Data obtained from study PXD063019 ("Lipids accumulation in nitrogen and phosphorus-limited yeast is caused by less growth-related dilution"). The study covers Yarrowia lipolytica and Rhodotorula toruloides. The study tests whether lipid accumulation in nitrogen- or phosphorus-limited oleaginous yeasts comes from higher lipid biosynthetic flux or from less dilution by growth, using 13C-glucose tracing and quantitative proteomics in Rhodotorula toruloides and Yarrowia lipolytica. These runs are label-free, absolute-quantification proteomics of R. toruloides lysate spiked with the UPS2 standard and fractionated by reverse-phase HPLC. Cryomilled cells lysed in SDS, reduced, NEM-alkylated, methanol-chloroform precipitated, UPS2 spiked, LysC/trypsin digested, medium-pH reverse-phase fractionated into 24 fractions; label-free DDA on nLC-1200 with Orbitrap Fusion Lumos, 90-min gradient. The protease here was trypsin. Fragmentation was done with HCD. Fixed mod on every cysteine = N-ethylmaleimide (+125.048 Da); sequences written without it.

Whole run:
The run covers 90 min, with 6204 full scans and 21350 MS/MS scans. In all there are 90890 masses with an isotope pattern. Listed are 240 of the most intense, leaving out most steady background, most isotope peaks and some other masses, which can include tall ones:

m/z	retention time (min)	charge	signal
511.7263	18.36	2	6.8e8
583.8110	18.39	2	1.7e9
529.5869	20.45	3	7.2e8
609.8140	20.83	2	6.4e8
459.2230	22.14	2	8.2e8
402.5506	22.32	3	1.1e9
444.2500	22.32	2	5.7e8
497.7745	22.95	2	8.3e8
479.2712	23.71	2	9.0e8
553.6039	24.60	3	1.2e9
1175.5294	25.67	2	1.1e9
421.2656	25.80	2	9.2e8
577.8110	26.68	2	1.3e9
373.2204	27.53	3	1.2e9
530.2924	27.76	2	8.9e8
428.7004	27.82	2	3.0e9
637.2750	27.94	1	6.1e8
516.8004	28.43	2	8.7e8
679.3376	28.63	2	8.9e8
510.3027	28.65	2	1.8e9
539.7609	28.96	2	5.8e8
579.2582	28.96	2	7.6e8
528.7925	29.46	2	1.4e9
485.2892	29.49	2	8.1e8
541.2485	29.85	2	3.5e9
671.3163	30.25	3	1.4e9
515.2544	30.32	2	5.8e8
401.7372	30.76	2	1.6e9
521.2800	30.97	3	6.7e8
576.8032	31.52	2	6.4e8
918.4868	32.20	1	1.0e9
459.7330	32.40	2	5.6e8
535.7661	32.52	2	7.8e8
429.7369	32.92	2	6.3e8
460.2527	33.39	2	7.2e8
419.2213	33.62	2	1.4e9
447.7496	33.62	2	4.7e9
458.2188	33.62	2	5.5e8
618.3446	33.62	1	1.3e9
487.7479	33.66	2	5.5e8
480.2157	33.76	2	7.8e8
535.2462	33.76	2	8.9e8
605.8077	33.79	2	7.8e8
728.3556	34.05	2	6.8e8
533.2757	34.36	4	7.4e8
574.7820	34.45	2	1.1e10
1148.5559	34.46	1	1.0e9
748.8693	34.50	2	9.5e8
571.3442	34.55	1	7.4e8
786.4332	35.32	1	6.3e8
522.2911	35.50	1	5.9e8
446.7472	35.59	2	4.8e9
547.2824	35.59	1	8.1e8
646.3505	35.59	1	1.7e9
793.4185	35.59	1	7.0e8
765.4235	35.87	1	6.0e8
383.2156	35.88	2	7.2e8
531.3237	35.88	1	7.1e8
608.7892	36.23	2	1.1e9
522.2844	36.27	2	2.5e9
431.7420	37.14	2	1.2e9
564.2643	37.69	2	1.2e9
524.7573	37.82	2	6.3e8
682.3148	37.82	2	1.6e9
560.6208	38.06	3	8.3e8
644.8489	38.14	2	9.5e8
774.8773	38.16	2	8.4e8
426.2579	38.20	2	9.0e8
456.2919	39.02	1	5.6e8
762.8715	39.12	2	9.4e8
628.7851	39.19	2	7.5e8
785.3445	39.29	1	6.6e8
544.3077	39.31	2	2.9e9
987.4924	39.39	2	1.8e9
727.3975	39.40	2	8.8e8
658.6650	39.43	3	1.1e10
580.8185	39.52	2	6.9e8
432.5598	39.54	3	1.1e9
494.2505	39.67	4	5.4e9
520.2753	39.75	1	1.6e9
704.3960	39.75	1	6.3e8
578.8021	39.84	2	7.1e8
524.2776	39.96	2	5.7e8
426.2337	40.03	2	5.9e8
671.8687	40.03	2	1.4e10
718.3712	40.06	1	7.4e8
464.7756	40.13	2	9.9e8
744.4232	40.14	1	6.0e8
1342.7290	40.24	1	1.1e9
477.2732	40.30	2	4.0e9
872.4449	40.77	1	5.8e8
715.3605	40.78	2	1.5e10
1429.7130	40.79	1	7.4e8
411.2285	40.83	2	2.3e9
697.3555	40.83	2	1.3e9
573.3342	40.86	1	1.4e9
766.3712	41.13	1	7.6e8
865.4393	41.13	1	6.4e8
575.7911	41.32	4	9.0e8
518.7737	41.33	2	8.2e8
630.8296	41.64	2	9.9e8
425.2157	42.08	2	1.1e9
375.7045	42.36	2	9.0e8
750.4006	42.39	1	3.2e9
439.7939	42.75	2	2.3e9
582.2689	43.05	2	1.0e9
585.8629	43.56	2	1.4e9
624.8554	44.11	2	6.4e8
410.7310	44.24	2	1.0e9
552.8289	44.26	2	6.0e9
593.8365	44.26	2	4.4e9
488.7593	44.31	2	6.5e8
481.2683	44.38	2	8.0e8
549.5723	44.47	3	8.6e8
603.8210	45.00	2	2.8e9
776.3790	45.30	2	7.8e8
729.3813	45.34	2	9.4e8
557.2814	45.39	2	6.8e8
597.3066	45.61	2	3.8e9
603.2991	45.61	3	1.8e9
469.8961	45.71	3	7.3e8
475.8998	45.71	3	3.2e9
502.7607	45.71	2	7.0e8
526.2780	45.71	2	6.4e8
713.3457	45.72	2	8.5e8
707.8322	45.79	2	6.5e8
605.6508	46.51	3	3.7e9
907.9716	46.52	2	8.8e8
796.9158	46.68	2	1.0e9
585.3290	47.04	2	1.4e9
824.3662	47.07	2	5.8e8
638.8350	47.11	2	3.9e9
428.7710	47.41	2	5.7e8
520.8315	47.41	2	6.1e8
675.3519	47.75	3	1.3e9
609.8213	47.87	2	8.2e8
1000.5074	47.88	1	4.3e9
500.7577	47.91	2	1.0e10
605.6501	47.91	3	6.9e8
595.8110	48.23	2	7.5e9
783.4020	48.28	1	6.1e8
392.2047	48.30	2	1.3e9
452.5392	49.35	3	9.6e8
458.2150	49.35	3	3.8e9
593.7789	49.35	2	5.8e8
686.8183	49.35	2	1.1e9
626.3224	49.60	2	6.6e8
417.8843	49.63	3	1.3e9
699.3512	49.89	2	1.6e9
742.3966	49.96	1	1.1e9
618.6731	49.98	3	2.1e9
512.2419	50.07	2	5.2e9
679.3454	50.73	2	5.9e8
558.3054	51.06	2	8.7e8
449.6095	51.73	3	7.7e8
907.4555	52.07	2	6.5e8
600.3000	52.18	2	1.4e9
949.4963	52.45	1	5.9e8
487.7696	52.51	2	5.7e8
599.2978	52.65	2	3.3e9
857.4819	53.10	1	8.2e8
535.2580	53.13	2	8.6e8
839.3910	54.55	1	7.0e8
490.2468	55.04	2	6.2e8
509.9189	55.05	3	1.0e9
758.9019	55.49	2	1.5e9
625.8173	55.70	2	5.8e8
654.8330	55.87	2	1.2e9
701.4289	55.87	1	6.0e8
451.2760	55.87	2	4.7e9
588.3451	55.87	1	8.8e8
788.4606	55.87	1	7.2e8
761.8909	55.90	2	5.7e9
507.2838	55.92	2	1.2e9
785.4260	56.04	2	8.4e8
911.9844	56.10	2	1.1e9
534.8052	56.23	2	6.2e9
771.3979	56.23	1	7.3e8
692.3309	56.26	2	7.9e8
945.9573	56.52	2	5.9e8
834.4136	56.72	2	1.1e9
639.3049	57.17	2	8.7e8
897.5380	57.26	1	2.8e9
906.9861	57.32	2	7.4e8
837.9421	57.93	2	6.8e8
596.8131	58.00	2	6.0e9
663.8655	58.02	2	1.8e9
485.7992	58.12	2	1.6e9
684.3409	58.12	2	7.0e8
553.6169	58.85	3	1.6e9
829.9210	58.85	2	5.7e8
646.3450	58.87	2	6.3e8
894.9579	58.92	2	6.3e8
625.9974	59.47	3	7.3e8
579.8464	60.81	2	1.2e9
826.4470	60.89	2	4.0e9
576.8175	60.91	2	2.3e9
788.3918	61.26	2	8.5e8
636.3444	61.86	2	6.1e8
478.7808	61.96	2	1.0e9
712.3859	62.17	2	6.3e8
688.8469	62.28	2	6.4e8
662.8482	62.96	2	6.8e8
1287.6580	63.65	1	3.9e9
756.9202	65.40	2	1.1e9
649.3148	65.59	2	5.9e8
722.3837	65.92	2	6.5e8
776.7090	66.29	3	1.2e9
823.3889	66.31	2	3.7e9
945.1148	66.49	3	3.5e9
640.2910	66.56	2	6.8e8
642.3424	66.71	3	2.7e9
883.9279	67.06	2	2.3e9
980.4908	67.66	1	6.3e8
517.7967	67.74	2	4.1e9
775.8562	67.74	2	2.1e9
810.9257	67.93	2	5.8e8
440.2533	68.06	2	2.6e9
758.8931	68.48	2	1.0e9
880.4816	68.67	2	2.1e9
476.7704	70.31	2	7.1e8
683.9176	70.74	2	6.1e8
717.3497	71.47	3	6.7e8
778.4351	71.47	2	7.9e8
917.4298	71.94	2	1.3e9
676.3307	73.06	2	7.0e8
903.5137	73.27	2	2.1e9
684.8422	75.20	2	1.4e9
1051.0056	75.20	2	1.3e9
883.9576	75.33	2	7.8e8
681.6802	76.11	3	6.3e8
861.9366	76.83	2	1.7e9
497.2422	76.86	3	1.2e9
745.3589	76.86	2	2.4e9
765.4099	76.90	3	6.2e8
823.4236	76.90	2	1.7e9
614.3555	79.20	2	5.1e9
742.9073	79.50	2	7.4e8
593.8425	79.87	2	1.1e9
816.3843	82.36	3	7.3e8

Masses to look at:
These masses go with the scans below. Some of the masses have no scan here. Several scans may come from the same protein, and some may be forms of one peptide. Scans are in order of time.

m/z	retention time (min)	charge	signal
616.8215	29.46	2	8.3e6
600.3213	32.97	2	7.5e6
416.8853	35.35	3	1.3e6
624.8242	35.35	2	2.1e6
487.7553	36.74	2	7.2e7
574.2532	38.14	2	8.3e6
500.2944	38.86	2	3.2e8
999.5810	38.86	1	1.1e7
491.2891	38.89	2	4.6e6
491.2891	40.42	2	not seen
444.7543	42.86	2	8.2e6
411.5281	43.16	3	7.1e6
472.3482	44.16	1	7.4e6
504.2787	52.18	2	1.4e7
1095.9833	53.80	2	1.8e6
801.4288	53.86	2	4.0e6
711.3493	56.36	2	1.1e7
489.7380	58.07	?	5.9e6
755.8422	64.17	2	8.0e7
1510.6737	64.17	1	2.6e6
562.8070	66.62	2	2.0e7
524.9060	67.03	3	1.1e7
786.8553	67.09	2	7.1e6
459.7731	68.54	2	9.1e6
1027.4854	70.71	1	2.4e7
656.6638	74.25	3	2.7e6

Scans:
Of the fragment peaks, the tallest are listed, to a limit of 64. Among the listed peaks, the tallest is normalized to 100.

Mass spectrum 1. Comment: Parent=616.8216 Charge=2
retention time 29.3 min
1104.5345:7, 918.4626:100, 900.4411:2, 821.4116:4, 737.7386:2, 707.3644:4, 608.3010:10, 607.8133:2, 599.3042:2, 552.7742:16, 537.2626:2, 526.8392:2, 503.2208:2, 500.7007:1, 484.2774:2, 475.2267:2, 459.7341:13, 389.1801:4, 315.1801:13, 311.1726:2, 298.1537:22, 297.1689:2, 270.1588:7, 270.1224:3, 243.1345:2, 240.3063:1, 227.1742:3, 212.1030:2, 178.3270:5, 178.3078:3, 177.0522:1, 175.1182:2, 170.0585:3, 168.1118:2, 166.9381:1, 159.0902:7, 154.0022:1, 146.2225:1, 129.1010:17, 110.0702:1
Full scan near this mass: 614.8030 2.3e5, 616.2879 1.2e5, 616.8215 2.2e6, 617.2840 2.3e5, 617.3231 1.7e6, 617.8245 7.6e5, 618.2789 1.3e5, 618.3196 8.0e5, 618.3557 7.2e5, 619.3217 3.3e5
Candidate sequences:
  KWPNVASTSSR (99%)
Source protein: FGENESH: predicted gene_15.96 protein (FGENESH: predicted gene_15.96, A0A0K3CMR6)
Annotation: 159.0902 is imm W | 175.1182 is y1 | 212.1030 is internal PN | 297.1689 is b2-H2O | 298.1537 is b2-NH3 | 311.1726 is internal PNV | 315.1801 is b2 | 459.7341 is y9++ | 537.2626 is y5 | 552.7742 is y10++ | 607.8133 is precursor-H2O++ | 608.3010 is y6 | 707.3644 is y7 | 821.4116 is y8 | 900.4411 is y9-H2O | 918.4626 is y9 | 1104.5345 is y10

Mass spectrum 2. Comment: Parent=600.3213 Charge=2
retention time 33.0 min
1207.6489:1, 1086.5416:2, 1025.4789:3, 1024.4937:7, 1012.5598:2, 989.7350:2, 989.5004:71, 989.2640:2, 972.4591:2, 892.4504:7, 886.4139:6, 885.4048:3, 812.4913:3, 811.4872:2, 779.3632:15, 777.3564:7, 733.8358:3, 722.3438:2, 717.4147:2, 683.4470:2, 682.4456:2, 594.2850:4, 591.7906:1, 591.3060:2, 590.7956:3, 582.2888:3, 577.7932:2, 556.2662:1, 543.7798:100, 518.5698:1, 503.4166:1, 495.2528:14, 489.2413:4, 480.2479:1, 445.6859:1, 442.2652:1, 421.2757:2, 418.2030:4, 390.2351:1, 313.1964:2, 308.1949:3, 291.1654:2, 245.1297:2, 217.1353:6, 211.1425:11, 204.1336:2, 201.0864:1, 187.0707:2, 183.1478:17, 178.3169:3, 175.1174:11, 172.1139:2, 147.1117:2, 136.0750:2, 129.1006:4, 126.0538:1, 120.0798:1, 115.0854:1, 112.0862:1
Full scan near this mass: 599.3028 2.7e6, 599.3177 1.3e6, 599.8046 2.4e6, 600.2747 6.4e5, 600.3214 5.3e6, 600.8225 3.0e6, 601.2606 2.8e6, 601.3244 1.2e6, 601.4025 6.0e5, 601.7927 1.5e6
Candidate sequences:
  LPPIGQSASSSR (99%)
Source protein: C2H2-type domain-containing protein (AAT19DRAFT_14122, A0A2T0AAR5)
Annotation: 112.0862 is imm R-NH3 | 175.1174 is y1 | 183.1478 is a2 | 211.1425 is b2 | 308.1949 is b3 | 418.2030 is y4-H2O | 421.2757 is b4 | 489.2413 is y5-H2O | 495.2528 is y10++ | 543.7798 is y11++ | 591.3060 is precursor-H2O++ | 594.2850 is y6 | 722.3438 is y7 | 779.3632 is y8 | 892.4504 is y9 | 972.4591 is y10-NH3 | 989.5004 is y10 | 1086.5416 is y11

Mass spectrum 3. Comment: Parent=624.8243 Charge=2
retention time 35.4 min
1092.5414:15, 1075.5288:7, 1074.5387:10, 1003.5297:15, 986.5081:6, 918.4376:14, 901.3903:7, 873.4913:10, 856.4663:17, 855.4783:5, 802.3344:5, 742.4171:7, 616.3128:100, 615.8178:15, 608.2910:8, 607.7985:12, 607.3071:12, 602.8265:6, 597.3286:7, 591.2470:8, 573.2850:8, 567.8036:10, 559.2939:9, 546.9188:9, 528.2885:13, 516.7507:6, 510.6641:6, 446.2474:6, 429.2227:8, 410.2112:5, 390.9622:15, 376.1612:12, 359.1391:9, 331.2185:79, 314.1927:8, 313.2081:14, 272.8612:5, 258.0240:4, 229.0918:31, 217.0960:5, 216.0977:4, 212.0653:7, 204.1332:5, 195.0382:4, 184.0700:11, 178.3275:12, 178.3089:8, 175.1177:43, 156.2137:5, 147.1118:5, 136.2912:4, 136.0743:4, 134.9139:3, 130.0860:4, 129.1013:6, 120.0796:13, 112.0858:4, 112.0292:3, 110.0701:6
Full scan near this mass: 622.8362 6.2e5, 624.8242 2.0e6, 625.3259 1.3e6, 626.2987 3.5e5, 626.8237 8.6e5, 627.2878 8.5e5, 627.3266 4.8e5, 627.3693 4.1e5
Candidate sequences:
  NNFNTLVDRR (99%)
Source protein: DNA-(apurinic or apyrimidinic site) endonuclease (RHTO0S_01e10110g, A0A061AEJ1)
Annotation: 112.0858 is imm R-NH3 | 120.0796 is imm F | 175.1177 is y1 | 212.0653 is b2-NH3 | 216.0977 is internal NT | 229.0918 is b2 | 313.2081 is y2-H2O | 314.1927 is y2-NH3 | 331.2185 is y2 | 359.1391 is b3-NH3 | 376.1612 is b3 | 429.2227 is y3-NH3 | 446.2474 is y3 | 528.2885 is y4-NH3 | 559.2939 is y9-NH3++ | 567.8036 is y9++ | 591.2470 is b5 | 615.8178 is precursor-H2O++ | 616.3128 is precursor-NH3++ | 742.4171 is y6-NH3 | 855.4783 is y7-H2O | 856.4663 is y7-NH3 | 873.4913 is y7 | 901.3903 is b8-NH3 | 918.4376 is b8 | 1003.5297 is y8-NH3 | 1074.5387 is b9

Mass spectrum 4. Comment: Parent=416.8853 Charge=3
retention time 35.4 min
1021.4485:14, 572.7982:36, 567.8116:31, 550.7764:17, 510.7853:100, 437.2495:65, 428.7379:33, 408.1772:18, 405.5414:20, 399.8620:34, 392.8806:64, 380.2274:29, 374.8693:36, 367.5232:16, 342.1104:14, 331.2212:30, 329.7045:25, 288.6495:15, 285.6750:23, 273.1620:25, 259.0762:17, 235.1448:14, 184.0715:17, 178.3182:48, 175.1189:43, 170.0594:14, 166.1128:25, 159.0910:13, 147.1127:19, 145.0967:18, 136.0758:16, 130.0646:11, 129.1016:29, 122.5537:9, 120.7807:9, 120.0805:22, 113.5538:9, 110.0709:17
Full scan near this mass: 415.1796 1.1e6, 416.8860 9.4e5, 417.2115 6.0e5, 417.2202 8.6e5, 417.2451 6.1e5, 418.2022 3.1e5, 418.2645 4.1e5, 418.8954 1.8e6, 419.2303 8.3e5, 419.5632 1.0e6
The same neutral mass as scan 3, in a different charge state and at about the same time. The peaks in common include scan 3's y1, y2 and y9++.
Candidate sequences:
  NNFNTLVDRR (99%)
Source protein: DNA-(apurinic or apyrimidinic site) endonuclease (RHTO0S_01e10110g, A0A061AEJ1)
Annotation: 120.0805 is imm F | 166.1128 is y2++ | 175.1189 is y1 | 273.1620 is y4++ | 329.7045 is y5++ | 331.2212 is y2 | 380.2274 is y6++ | 428.7379 is y7-NH3++ | 437.2495 is y7++ | 510.7853 is y8++ | 567.8116 is y9++

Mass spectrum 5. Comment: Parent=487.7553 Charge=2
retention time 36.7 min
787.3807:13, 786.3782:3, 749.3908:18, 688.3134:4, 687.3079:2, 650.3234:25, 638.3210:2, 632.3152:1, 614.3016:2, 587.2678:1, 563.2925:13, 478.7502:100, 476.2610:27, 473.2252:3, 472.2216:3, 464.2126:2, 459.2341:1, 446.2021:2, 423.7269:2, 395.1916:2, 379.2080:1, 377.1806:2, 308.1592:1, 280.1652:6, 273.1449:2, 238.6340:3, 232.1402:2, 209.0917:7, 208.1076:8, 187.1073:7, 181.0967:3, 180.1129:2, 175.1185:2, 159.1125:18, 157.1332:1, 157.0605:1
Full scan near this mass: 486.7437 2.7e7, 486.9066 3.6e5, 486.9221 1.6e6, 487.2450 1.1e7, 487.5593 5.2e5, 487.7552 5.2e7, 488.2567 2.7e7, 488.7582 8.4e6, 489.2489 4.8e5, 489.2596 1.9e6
Candidate sequences:
  QPVSSPFGR (99%)
Source protein: Bi-functional protein secreted alpha-amylase/dextrinase (AAT19DRAFT_8903, A0A2T0AII7)
Annotation: 159.1125 is internal VS-CO | 175.1185 is y1 | 187.1073 is internal VS | 208.1076 is b2-H2O | 209.0917 is b2-NH3 | 232.1402 is y2 | 238.6340 is y4++ | 273.1449 is y5-H2O++ | 308.1592 is b3-NH3 | 379.2080 is y3 | 395.1916 is b4-NH3 | 423.7269 is y8++ | 459.2341 is y4-NH3 | 476.2610 is y4 | 478.7502 is precursor-H2O++ | 563.2925 is y5 | 632.3152 is y6-H2O | 650.3234 is y6 | 749.3908 is y7

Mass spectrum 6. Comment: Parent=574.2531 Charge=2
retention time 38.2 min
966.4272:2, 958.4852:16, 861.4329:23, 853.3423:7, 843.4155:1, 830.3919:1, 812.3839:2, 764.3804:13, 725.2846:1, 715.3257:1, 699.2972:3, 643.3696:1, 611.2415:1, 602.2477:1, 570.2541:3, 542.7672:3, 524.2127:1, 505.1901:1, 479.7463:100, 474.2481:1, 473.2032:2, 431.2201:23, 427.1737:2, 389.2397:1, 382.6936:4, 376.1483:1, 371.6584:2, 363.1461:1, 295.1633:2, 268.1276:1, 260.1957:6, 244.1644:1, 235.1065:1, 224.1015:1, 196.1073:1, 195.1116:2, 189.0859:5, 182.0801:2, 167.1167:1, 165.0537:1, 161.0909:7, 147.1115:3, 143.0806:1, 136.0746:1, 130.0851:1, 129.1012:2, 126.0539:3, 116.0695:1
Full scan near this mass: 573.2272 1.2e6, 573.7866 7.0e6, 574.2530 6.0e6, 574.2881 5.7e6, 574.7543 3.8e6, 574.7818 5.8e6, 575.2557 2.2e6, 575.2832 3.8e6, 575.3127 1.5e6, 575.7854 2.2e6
Candidate sequences:
  DHGDVSNQLY (80%)
Source protein: Vacuolar proton pump subunit B (RHTO0S_20e00298g, A0A061BL90), if the peptide is right
Annotation: 136.0746 is imm Y | 182.0801 is y1 | 295.1633 is y2 | 363.1461 is b7++ | 427.1737 is b8++ | 524.2127 is b5 | 611.2415 is b6 | 725.2846 is b7 | 853.3423 is b8 | 966.4272 is b9

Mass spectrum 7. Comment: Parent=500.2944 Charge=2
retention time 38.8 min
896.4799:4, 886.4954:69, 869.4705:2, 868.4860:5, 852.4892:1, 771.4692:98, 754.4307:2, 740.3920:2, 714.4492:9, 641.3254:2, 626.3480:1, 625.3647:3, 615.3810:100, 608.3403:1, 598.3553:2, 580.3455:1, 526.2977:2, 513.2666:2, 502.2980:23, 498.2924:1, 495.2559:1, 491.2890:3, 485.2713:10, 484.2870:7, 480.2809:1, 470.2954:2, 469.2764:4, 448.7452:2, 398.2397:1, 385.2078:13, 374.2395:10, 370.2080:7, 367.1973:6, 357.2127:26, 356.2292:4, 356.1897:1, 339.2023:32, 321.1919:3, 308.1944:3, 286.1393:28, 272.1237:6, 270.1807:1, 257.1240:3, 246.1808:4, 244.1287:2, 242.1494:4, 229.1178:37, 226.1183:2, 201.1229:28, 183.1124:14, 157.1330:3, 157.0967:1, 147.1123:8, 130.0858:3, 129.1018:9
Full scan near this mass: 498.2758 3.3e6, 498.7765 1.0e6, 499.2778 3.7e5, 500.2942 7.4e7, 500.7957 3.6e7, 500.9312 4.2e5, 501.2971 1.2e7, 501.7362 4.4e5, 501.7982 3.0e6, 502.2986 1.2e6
Candidate sequences:
  LDGVIQQVK (99%)
Source protein: Bi-functional protein secreted alpha-amylase/dextrinase (AAT19DRAFT_8903, A0A2T0AII7)
Annotation: 129.1018 is y1-H2O | 130.0858 is y1-NH3 | 147.1123 is y1 | 157.0967 is internal GV | 201.1229 is a2 | 229.1178 is b2 | 242.1494 is internal IQ | 246.1808 is y2 | 257.1240 is internal QQ | 270.1807 is internal GVI | 272.1237 is internal DGV | 286.1393 is b3 | 308.1944 is y5++ | 356.1897 is internal QQV | 356.2292 is y3-H2O | 357.2127 is y3-NH3 | 367.1973 is b4-H2O | 370.2080 is internal IQQ | 374.2395 is y3 | 385.2078 is b4 | 398.2397 is internal GVIQ | 469.2764 is internal VIQQ | 470.2954 is a5 | 480.2809 is b5-H2O | 484.2870 is y4-H2O | 485.2713 is y4-NH3 | 491.2890 is precursor-H2O++ | 498.2924 is b5 | 502.2980 is y4 | 598.3553 is y5-NH3 | 608.3403 is b6-H2O | 615.3810 is y5 | 626.3480 is b6 | 714.4492 is y6 | 771.4692 is y7 | 868.4860 is y8-H2O | 869.4705 is y8-NH3 | 886.4954 is y8

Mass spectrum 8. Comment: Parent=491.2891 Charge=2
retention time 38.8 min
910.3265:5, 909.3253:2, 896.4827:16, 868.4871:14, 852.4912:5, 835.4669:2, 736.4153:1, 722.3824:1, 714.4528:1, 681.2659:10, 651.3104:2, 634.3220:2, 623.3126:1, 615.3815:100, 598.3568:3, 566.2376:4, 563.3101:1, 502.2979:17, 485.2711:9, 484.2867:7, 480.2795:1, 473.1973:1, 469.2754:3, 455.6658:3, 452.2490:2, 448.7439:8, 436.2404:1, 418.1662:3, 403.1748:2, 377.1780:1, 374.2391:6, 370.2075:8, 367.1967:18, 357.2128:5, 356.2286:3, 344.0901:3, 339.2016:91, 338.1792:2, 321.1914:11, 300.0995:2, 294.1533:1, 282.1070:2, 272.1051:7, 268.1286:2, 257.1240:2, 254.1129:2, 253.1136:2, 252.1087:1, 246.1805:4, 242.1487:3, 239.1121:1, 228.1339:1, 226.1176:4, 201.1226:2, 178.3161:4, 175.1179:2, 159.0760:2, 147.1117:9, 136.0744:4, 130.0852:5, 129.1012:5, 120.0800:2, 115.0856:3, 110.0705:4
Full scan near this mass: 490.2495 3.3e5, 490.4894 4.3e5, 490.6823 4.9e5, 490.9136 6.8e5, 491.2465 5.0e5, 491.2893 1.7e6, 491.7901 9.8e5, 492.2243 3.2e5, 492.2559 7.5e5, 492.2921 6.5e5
Compared with scan 7, this peptide measures about 18.01 Da lighter. Recurring here: scan 7's y1, y2, y3, y4, y5 and y6. Moved by the same mass: scan 7's b3 to 268.1286, b4 to 367.1967, b5 to 480.2795, y8 to 868.4871.
Candidate sequences:
  LD(-18.01)GVIQQVK (90%)
Source protein: Bi-functional protein secreted alpha-amylase/dextrinase (AAT19DRAFT_8903, A0A2T0AII7)
Annotation: 129.1012 is y1-H2O | 130.0852 is y1-NH3 | 147.1117 is y1 | 228.1339 is internal QV | 242.1487 is internal IQ | 246.1805 is y2 | 254.1129 is internal D(-18.01)GV | 257.1240 is internal QQ | 268.1286 is b3 | 339.2016 is a4 | 356.2286 is y3-H2O | 357.2128 is y3-NH3 | 367.1967 is b4 | 370.2075 is internal IQQ | 374.2391 is y3 | 469.2754 is internal VIQQ | 480.2795 is b5 | 484.2867 is y4-H2O | 485.2711 is y4-NH3 | 502.2979 is y4 | 598.3568 is y5-NH3 | 615.3815 is y5 | 714.4528 is y6 | 835.4669 is b8 | 868.4871 is y8

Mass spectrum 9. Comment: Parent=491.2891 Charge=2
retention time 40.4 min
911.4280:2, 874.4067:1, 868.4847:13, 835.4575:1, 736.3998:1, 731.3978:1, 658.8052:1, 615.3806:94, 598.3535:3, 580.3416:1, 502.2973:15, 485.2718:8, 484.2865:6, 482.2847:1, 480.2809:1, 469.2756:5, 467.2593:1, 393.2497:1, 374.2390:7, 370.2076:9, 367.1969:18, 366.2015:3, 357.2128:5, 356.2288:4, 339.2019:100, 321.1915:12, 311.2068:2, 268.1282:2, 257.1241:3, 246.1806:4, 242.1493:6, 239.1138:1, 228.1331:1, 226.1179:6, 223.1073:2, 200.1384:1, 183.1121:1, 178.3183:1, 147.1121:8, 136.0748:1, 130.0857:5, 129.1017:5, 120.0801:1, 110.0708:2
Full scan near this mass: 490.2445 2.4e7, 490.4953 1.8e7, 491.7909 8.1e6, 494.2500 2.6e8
Same precursor as scan 8, but 2 min later. The peaks in common include scan 8's b5, b8, y1, y2, y3, y4, y5 and y8.
Candidate sequences:
  LD(-18.01)GVIQQVK (90%)
Source protein: Bi-functional protein secreted alpha-amylase/dextrinase (AAT19DRAFT_8903, A0A2T0AII7)
Annotation: 129.1017 is y1-H2O | 130.0857 is y1-NH3 | 147.1121 is y1 | 183.1121 is a2 | 200.1384 is internal QV-CO | 228.1331 is internal QV | 242.1493 is internal IQ | 246.1806 is y2 | 257.1241 is internal QQ | 268.1282 is b3 | 339.2019 is a4 | 356.2288 is y3-H2O | 357.2128 is y3-NH3 | 367.1969 is b4 | 370.2076 is internal IQQ | 374.2390 is y3 | 469.2756 is internal VIQQ | 480.2809 is b5 | 482.2847 is precursor-H2O++ | 484.2865 is y4-H2O | 485.2718 is y4-NH3 | 502.2973 is y4 | 598.3535 is y5-NH3 | 615.3806 is y5 | 736.3998 is b7 | 835.4575 is b8 | 868.4847 is y8

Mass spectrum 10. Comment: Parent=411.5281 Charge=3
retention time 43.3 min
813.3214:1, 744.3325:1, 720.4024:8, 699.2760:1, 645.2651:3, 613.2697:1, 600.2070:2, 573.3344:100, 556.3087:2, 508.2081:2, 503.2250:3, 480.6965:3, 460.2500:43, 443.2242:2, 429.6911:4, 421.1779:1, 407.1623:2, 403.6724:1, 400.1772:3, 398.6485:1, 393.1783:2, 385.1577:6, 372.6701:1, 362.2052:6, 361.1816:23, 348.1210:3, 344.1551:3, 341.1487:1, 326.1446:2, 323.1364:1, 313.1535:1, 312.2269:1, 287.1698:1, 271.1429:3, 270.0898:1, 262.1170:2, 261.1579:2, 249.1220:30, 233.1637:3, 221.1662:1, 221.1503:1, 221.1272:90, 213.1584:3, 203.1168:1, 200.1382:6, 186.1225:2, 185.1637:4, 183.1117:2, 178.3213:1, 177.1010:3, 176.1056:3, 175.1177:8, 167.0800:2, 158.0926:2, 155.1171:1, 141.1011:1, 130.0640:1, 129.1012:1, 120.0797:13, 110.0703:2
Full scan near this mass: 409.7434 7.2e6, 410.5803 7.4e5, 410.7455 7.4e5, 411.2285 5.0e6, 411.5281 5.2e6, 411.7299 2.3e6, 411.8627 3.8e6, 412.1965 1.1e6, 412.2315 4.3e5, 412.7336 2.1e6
Candidate sequences: unassigned

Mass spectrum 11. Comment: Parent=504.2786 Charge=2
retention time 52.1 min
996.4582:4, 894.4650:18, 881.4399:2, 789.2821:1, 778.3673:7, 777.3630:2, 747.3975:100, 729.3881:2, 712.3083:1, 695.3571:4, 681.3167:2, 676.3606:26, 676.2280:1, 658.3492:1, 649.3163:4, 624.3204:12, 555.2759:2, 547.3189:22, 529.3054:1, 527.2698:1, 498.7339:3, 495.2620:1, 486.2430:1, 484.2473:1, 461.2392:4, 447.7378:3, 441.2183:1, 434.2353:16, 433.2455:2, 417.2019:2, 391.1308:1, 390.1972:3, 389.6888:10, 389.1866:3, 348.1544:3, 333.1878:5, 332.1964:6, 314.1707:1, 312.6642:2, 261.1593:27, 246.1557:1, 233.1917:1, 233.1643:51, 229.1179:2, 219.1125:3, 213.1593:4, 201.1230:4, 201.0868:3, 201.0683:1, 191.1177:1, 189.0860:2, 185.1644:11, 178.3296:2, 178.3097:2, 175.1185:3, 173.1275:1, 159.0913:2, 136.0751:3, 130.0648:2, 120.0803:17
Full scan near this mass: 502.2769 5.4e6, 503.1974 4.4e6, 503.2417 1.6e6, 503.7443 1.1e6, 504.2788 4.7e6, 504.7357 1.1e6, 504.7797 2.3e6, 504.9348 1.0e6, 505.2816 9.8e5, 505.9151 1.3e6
Candidate sequences:
  LFAELTSAR (99%)
Source protein: FGENESH: predicted gene_15.96 protein (FGENESH: predicted gene_15.96, A0A0K3CMR6)
Annotation: 120.0803 is imm F | 175.1185 is y1 | 189.0860 is internal TS | 191.1177 is internal FA-CO | 201.0868 is internal AE | 219.1125 is internal FA | 233.1643 is a2 | 246.1557 is y2 | 261.1593 is b2 | 314.1707 is internal AEL | 332.1964 is b3 | 333.1878 is y3 | 348.1544 is internal FAE | 433.2455 is a4 | 434.2353 is y4 | 447.7378 is y8++ | 461.2392 is b4 | 529.3054 is y5-H2O | 547.3189 is y5 | 658.3492 is y6-H2O | 676.3606 is y6 | 729.3881 is y7-H2O | 747.3975 is y7 | 894.4650 is y8
Probable co-eluting peptide: LVTSIDWAPHTNR [z=3] - 213.1593 is b2 | 527.2698 is y4 | 624.3204 is y5 | 695.3571 is y6 | 881.4399 is y7 | 996.4582 is y8

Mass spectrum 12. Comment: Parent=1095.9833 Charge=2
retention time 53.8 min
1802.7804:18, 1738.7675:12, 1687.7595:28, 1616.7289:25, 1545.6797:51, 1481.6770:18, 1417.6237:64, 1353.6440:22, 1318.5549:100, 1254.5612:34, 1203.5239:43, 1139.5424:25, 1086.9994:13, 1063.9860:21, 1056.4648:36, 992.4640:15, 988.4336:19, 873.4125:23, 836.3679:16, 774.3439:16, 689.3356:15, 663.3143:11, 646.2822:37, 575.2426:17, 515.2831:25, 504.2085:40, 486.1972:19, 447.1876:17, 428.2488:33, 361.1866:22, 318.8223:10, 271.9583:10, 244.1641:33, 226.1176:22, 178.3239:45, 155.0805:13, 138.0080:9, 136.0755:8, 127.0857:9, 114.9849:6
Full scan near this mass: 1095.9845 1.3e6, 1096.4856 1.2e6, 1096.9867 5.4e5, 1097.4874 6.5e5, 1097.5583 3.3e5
Candidate sequences:
  GPAYDAAQVDFGYM(+15.99)SSSPSPK (99%)
Source protein: Bi-functional protein secreted alpha-amylase/dextrinase (AAT19DRAFT_8903, A0A2T0AII7)
Annotation: 127.0857 is a2 | 136.0755 is imm Y | 155.0805 is b2 | 226.1176 is b3 | 244.1641 is y2 | 428.2488 is y4 | 447.1876 is internal PAYD | 486.1972 is b5-H2O | 504.2085 is b5 | 515.2831 is y5 | 575.2426 is b6 | 646.2822 is b7 | 689.3356 is y7 | 774.3439 is b8 | 836.3679 is y8 | 873.4125 is b9 | 988.4336 is b10 | 992.4640 is y10-CH4SO | 1056.4648 is y10 | 1063.9860 is precursor-CH4SO++ | 1203.5239 is y11 | 1254.5612 is y12-CH4SO | 1318.5549 is y12 | 1417.6237 is y13 | 1481.6770 is y14-CH4SO | 1545.6797 is y14 | 1616.7289 is y15 | 1687.7595 is y16 | 1802.7804 is y17

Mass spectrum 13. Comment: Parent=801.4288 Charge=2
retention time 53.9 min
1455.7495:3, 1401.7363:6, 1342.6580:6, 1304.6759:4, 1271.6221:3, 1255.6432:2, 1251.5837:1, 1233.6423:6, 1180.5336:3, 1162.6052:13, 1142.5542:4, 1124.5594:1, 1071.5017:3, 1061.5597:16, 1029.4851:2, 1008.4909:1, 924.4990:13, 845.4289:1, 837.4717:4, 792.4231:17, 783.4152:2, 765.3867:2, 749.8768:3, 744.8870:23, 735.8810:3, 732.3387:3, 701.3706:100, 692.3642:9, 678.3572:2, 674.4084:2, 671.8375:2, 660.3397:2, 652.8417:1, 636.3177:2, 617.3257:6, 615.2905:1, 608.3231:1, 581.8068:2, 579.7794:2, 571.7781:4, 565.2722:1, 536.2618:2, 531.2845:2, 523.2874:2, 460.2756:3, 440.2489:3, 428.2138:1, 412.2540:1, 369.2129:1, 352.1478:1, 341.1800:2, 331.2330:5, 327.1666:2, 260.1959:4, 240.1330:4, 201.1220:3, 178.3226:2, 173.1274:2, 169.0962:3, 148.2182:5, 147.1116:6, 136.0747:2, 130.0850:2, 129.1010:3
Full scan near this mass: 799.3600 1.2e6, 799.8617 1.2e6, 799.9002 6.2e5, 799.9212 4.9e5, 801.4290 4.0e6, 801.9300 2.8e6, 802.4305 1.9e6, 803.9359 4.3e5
Candidate sequences: unknown

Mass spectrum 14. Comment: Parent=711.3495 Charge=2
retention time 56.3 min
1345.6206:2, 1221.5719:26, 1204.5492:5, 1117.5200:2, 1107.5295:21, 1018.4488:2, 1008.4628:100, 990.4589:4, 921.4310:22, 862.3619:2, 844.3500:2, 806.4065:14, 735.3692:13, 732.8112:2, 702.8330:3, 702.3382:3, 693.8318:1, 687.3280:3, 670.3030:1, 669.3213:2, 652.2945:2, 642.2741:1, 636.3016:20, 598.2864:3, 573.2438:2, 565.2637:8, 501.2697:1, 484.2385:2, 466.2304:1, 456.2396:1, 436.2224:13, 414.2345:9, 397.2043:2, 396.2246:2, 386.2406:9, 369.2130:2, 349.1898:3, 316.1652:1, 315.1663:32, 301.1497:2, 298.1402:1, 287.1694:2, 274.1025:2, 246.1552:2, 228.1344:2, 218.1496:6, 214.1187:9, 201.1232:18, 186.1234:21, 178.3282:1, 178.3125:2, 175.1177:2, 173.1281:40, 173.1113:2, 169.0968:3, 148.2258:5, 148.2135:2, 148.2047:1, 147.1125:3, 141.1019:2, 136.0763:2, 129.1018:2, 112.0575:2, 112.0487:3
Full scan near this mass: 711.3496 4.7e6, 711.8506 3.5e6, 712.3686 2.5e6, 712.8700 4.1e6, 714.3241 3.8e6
Candidate sequences:
  SLNVSDAVAESMAK (99%)
Source protein: FGENESH: predicted gene_15.96 protein (FGENESH: predicted gene_15.96, A0A0K3CMR6)
Annotation: 129.1018 is y1-H2O | 147.1125 is y1 | 173.1281 is a2 | 186.1234 is internal NV-CO | 201.1232 is b2 | 214.1187 is internal NV | 218.1496 is y2 | 228.1344 is internal LN | 274.1025 is internal SDA | 287.1694 is a3 | 298.1402 is b3-NH3 | 301.1497 is internal NVS | 315.1663 is b3 | 349.1898 is y3 | 386.2406 is a4 | 396.2246 is b4-H2O | 397.2043 is b4-NH3 | 414.2345 is b4 | 436.2224 is y4 | 484.2385 is b5-NH3 | 501.2697 is b5 | 565.2637 is y5 | 598.2864 is b6-H2O | 636.3016 is y6 | 669.3213 is b7-H2O | 670.3030 is b7-NH3 | 687.3280 is b7 | 702.3382 is precursor-H2O++ | 702.8330 is precursor-NH3++ | 735.3692 is y7 | 806.4065 is y8 | 921.4310 is y9 | 990.4589 is y10-H2O | 1008.4628 is y10 | 1107.5295 is y11 | 1204.5492 is b12 | 1221.5719 is y12

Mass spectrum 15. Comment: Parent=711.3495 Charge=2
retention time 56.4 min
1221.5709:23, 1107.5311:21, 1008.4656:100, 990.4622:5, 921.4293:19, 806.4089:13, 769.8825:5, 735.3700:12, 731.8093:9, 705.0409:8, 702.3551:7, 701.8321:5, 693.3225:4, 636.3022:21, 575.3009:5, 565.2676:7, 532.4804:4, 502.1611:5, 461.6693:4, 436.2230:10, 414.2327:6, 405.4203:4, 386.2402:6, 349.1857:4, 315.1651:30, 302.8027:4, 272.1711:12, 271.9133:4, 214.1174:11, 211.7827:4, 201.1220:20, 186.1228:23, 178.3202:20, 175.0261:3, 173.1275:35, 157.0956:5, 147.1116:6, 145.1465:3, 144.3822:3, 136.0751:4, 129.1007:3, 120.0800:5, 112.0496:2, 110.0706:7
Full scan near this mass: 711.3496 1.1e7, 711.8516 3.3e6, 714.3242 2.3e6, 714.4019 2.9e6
Same precursor as scan 14 and at about the same time. The peaks in common include that scan's y5, y6, y7, y8, y9, y10, y11 and y12.
Candidate sequences:
  SLNVSDAVAESMAK (99%)
Source protein: FGENESH: predicted gene_15.96 protein (FGENESH: predicted gene_15.96, A0A0K3CMR6)
Annotation: 129.1007 is y1-H2O | 147.1116 is y1 | 173.1275 is a2 | 186.1228 is internal NV-CO | 201.1220 is b2 | 214.1174 is internal NV | 315.1651 is b3 | 349.1857 is y3 | 386.2402 is a4 | 414.2327 is b4 | 436.2230 is y4 | 565.2676 is y5 | 636.3022 is y6 | 702.3551 is precursor-H2O++ | 735.3700 is y7 | 806.4089 is y8 | 921.4293 is y9 | 990.4622 is y10-H2O | 1008.4656 is y10 | 1107.5311 is y11 | 1221.5709 is y12

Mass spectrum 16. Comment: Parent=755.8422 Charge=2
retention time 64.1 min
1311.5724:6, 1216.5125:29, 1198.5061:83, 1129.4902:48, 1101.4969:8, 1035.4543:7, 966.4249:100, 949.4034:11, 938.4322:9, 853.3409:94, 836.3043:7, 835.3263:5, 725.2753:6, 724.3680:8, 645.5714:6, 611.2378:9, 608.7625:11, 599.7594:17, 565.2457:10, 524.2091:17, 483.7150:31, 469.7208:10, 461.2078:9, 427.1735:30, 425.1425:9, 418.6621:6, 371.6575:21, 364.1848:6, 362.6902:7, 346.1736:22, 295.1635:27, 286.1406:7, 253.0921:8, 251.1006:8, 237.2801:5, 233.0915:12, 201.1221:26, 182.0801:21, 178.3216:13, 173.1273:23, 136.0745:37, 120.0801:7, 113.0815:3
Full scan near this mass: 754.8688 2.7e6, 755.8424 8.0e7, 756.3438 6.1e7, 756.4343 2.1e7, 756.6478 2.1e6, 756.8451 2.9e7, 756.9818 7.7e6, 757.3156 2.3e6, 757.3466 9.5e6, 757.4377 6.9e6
Candidate sequences:
  DHGDVSNQLYSLY (99%)
Source protein: Vacuolar proton pump subunit B (RHTO0S_20e00298g, A0A061BL90)
Annotation: 136.0745 is imm Y | 173.1273 is internal SL-CO | 182.0801 is y1 | 201.1221 is internal SL | 233.0915 is internal YS-H2O | 251.1006 is internal YS | 253.0921 is b2 | 295.1635 is y2 | 364.1848 is y3-H2O | 418.6621 is b8-NH3++ | 425.1425 is b4 | 427.1735 is b8++ | 483.7150 is b9++ | 524.2091 is b5 | 565.2457 is b10++ | 599.7594 is b11-H2O++ | 608.7625 is b11++ | 611.2378 is b6 | 725.2753 is b7 | 835.3263 is b8-H2O | 836.3043 is b8-NH3 | 853.3409 is b8 | 938.4322 is a9 | 949.4034 is b9-NH3 | 966.4249 is b9 | 1101.4969 is a10 | 1129.4902 is b10 | 1198.5061 is b11-H2O | 1216.5125 is b11

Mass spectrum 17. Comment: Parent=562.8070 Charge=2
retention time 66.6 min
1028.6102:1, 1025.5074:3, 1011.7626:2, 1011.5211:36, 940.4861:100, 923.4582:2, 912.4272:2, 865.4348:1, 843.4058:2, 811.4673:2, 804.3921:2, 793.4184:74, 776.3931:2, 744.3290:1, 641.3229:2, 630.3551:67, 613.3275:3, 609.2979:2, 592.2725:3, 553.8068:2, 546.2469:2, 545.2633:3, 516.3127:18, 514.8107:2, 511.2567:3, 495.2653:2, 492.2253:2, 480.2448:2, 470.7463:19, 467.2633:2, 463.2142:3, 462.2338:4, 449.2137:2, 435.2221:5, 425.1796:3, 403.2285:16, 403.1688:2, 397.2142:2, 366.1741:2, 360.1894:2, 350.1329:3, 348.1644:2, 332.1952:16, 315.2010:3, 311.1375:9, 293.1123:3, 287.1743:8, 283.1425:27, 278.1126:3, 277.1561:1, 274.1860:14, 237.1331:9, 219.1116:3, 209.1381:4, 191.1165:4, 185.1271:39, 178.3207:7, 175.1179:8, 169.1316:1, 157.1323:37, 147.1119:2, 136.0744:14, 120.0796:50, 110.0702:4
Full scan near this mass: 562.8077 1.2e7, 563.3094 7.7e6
Candidate sequences:
  LAFYNLEVR (99%)
Source protein: RHTO0S04e04346g1_1 (RHTO0S_04e04346g, A0A061AQD0)
Annotation: 120.0796 is imm F | 136.0744 is imm Y | 157.1323 is a2 | 175.1179 is y1 | 185.1271 is b2 | 191.1165 is internal AF-CO | 219.1116 is internal AF | 274.1860 is y2 | 278.1126 is internal YN | 283.1425 is internal FY-CO | 311.1375 is internal FY | 332.1952 is b3 | 397.2142 is y6++ | 403.2285 is y3 | 425.1796 is internal FYN | 462.2338 is y7-NH3++ | 470.7463 is y7++ | 516.3127 is y4 | 553.8068 is precursor-H2O++ | 592.2725 is b5-NH3 | 609.2979 is b5 | 613.3275 is y5-NH3 | 630.3551 is y5 | 776.3931 is y6-NH3 | 793.4184 is y6 | 923.4582 is y7-NH3 | 940.4861 is y7 | 1011.5211 is y8

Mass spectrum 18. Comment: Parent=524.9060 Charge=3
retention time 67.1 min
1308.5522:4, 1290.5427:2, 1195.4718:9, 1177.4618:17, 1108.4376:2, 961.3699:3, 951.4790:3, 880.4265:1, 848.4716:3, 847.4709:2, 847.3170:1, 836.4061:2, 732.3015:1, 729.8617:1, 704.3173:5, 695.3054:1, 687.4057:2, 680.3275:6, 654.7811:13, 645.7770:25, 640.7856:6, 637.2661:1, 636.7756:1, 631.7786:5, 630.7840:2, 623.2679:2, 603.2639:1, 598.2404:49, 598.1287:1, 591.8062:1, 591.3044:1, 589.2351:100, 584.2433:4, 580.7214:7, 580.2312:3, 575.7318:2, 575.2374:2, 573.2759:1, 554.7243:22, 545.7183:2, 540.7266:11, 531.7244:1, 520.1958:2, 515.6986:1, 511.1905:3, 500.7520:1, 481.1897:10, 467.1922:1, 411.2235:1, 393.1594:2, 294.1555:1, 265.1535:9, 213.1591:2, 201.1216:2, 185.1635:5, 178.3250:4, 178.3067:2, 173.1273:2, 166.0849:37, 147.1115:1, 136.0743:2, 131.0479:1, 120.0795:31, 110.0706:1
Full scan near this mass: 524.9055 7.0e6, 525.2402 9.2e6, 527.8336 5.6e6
Candidate sequences:
  GVHDGHEDNFSIVF (99%)
Source protein: Vacuolar proton pump subunit B (RHTO0S_20e00298g, A0A061BL90)
Annotation: 110.0706 is imm H | 120.0795 is imm F | 166.0849 is y1 | 173.1273 is internal SI-CO | 185.1635 is internal IV-CO | 201.1216 is internal SI | 213.1591 is internal IV | 265.1535 is y2 | 294.1555 is b3 | 481.1897 is b9++ | 545.7183 is b10-H2O++ | 554.7243 is b10++ | 589.2351 is b11-H2O++ | 598.2404 is b11++ | 603.2639 is b6 | 645.7770 is b12-H2O++ | 654.7811 is b12++ | 695.3054 is b13-H2O++ | 704.3173 is b13++ | 732.3015 is b7 | 961.3699 is b9 | 1108.4376 is b10 | 1177.4618 is b11-H2O | 1195.4718 is b11 | 1290.5427 is b12-H2O | 1308.5522 is b12

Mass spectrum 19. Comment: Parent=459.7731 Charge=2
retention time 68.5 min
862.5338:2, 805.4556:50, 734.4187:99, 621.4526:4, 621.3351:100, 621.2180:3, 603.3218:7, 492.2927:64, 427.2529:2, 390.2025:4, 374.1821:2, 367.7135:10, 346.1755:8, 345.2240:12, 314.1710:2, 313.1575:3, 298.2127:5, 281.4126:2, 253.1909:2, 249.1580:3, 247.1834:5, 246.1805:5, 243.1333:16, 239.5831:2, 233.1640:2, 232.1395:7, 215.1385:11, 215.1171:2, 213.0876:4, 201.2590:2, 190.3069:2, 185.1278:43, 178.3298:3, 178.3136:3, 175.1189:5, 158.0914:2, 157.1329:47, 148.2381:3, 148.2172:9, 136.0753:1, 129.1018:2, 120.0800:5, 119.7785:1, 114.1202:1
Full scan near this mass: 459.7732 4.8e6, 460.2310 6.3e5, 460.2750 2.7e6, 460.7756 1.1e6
Candidate sequences:
  LAIEFLGR (99%)
Source protein: Vacuolar proton pump subunit B (RHTO0S_20e00298g, A0A061BL90)
Annotation: 120.0800 is imm F | 157.1329 is a2 | 158.0914 is y1-NH3 | 175.1189 is y1 | 185.1278 is b2 | 215.1385 is internal IE-CO | 232.1395 is y2 | 243.1333 is internal IE | 298.2127 is b3 | 314.1710 is internal AIE | 345.2240 is y3 | 367.7135 is y6++ | 390.2025 is internal IEF | 427.2529 is b4 | 492.2927 is y4 | 603.3218 is y5-H2O | 621.3351 is y5 | 734.4187 is y6 | 805.4556 is y7

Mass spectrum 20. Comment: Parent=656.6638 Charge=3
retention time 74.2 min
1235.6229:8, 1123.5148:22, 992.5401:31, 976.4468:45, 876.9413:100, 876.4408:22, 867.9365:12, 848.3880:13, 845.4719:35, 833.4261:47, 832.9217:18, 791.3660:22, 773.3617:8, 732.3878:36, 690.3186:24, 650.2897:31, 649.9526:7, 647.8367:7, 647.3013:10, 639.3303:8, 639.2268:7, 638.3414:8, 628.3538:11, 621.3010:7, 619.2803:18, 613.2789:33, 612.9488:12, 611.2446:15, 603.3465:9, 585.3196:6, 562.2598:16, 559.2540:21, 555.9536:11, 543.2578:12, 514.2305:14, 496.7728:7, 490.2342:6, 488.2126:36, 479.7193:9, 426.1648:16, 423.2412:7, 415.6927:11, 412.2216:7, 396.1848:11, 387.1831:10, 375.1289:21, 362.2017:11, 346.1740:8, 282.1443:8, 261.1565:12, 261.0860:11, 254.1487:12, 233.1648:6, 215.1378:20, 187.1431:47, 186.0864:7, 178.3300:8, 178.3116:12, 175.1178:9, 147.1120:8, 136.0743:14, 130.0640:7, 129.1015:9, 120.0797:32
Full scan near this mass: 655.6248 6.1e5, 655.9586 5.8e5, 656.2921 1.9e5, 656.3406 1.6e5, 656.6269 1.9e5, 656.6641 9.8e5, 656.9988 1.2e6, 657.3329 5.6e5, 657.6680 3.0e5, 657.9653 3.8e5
Candidate sequences:
  RGFEEATGQFLEQLTNK (99%)
Source protein: C2H2-type domain-containing protein (AAT19DRAFT_14122, A0A2T0AAR5)
Annotation: 120.0797 is imm F | 129.1015 is y1-H2O | 147.1120 is y1 | 261.1565 is y2 | 362.2017 is y3 | 387.1831 is b7-H2O++ | 396.1848 is b7++ | 415.6927 is b8-H2O++ | 423.2412 is y7++ | 479.7193 is b9-H2O++ | 490.2342 is b4 | 496.7728 is y8++ | 562.2598 is b10++ | 603.3465 is y5 | 619.2803 is b5 | 690.3186 is b6 | 732.3878 is y6 | 773.3617 is b7-H2O | 791.3660 is b7 | 845.4719 is y7 | 848.3880 is b8 | 976.4468 is b9 | 992.5401 is y8 | 1123.5148 is b10

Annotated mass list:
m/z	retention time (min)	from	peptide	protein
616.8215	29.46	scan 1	KWPNVASTSSR	FGENESH: predicted gene_15.96 protein (A0A0K3CMR6)
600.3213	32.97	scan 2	LPPIGQSASSSR	C2H2-type domain-containing protein (A0A2T0AAR5)
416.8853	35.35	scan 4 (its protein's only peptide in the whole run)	NNFNTLVDRR	DNA-(apurinic or apyrimidinic site) endonuclease (A0A061AEJ1) (rests on one peptide)
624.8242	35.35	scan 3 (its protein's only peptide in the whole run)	NNFNTLVDRR	DNA-(apurinic or apyrimidinic site) endonuclease (A0A061AEJ1) (rests on one peptide)
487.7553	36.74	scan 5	QPVSSPFGR	Bi-functional protein secreted alpha-amylase/dextrinase (A0A2T0AII7)
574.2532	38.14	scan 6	DHGDVSNQLY (uncertain)	Vacuolar proton pump subunit B (A0A061BL90), if the peptide is right
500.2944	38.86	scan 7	LDGVIQQVK	Bi-functional protein secreted alpha-amylase/dextrinase (A0A2T0AII7)
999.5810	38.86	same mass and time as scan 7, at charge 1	LDGVIQQVK	Bi-functional protein secreted alpha-amylase/dextrinase (A0A2T0AII7)
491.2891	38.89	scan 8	LD(-18.01)GVIQQVK	Bi-functional protein secreted alpha-amylase/dextrinase (A0A2T0AII7)
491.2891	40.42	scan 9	LD(-18.01)GVIQQVK	Bi-functional protein secreted alpha-amylase/dextrinase (A0A2T0AII7)
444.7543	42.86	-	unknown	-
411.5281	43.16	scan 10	unknown	-
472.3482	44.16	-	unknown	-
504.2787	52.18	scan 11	LFAELTSAR	FGENESH: predicted gene_15.96 protein (A0A0K3CMR6)
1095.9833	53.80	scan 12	GPAYDAAQVDFGYM(+15.99)SSSPSPK	Bi-functional protein secreted alpha-amylase/dextrinase (A0A2T0AII7)
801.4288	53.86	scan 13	unknown	-
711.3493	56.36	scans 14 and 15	SLNVSDAVAESMAK	FGENESH: predicted gene_15.96 protein (A0A0K3CMR6)
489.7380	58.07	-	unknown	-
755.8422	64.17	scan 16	DHGDVSNQLYSLY	Vacuolar proton pump subunit B (A0A061BL90)
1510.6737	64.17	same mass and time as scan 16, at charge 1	DHGDVSNQLYSLY	Vacuolar proton pump subunit B (A0A061BL90)
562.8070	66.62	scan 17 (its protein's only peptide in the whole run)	LAFYNLEVR	RHTO0S04e04346g1_1 (A0A061AQD0) (rests on one peptide)
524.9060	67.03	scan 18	GVHDGHEDNFSIVF	Vacuolar proton pump subunit B (A0A061BL90)
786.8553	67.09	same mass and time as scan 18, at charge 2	GVHDGHEDNFSIVF	Vacuolar proton pump subunit B (A0A061BL90)
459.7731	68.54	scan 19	LAIEFLGR	Vacuolar proton pump subunit B (A0A061BL90)
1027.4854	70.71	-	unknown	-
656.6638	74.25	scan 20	RGFEEATGQFLEQLTNK	C2H2-type domain-containing protein (A0A2T0AAR5)

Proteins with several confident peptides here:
- Scans 1, 11, 14 and 15: 3 peptides of FGENESH: predicted gene_15.96 protein (FGENESH: predicted gene_15.96, A0A0K3CMR6). These scans cover residues 103-116, 196-206 and 496-504 of its 949 residues.
- Scans 2 and 20: 2 peptides of C2H2-type domain-containing protein (AAT19DRAFT_14122, A0A2T0AAR5). These scans cover residues 398-414 and 690-701 of its 874 residues.
- Scans 5, 7, 8, 9 and 12: 3 peptides of Bi-functional protein secreted alpha-amylase/dextrinase (AAT19DRAFT_8903, A0A2T0AII7). These scans cover residues 59-67, 92-100 and 109-129 of its 231 residues.
- Scans 16, 18 and 19: 3 peptides of Vacuolar proton pump subunit B (RHTO0S_20e00298g, A0A061BL90). These scans cover residues 215-228, 411-423 and 447-454 of its 517 residues. Scan 6 may belong here too.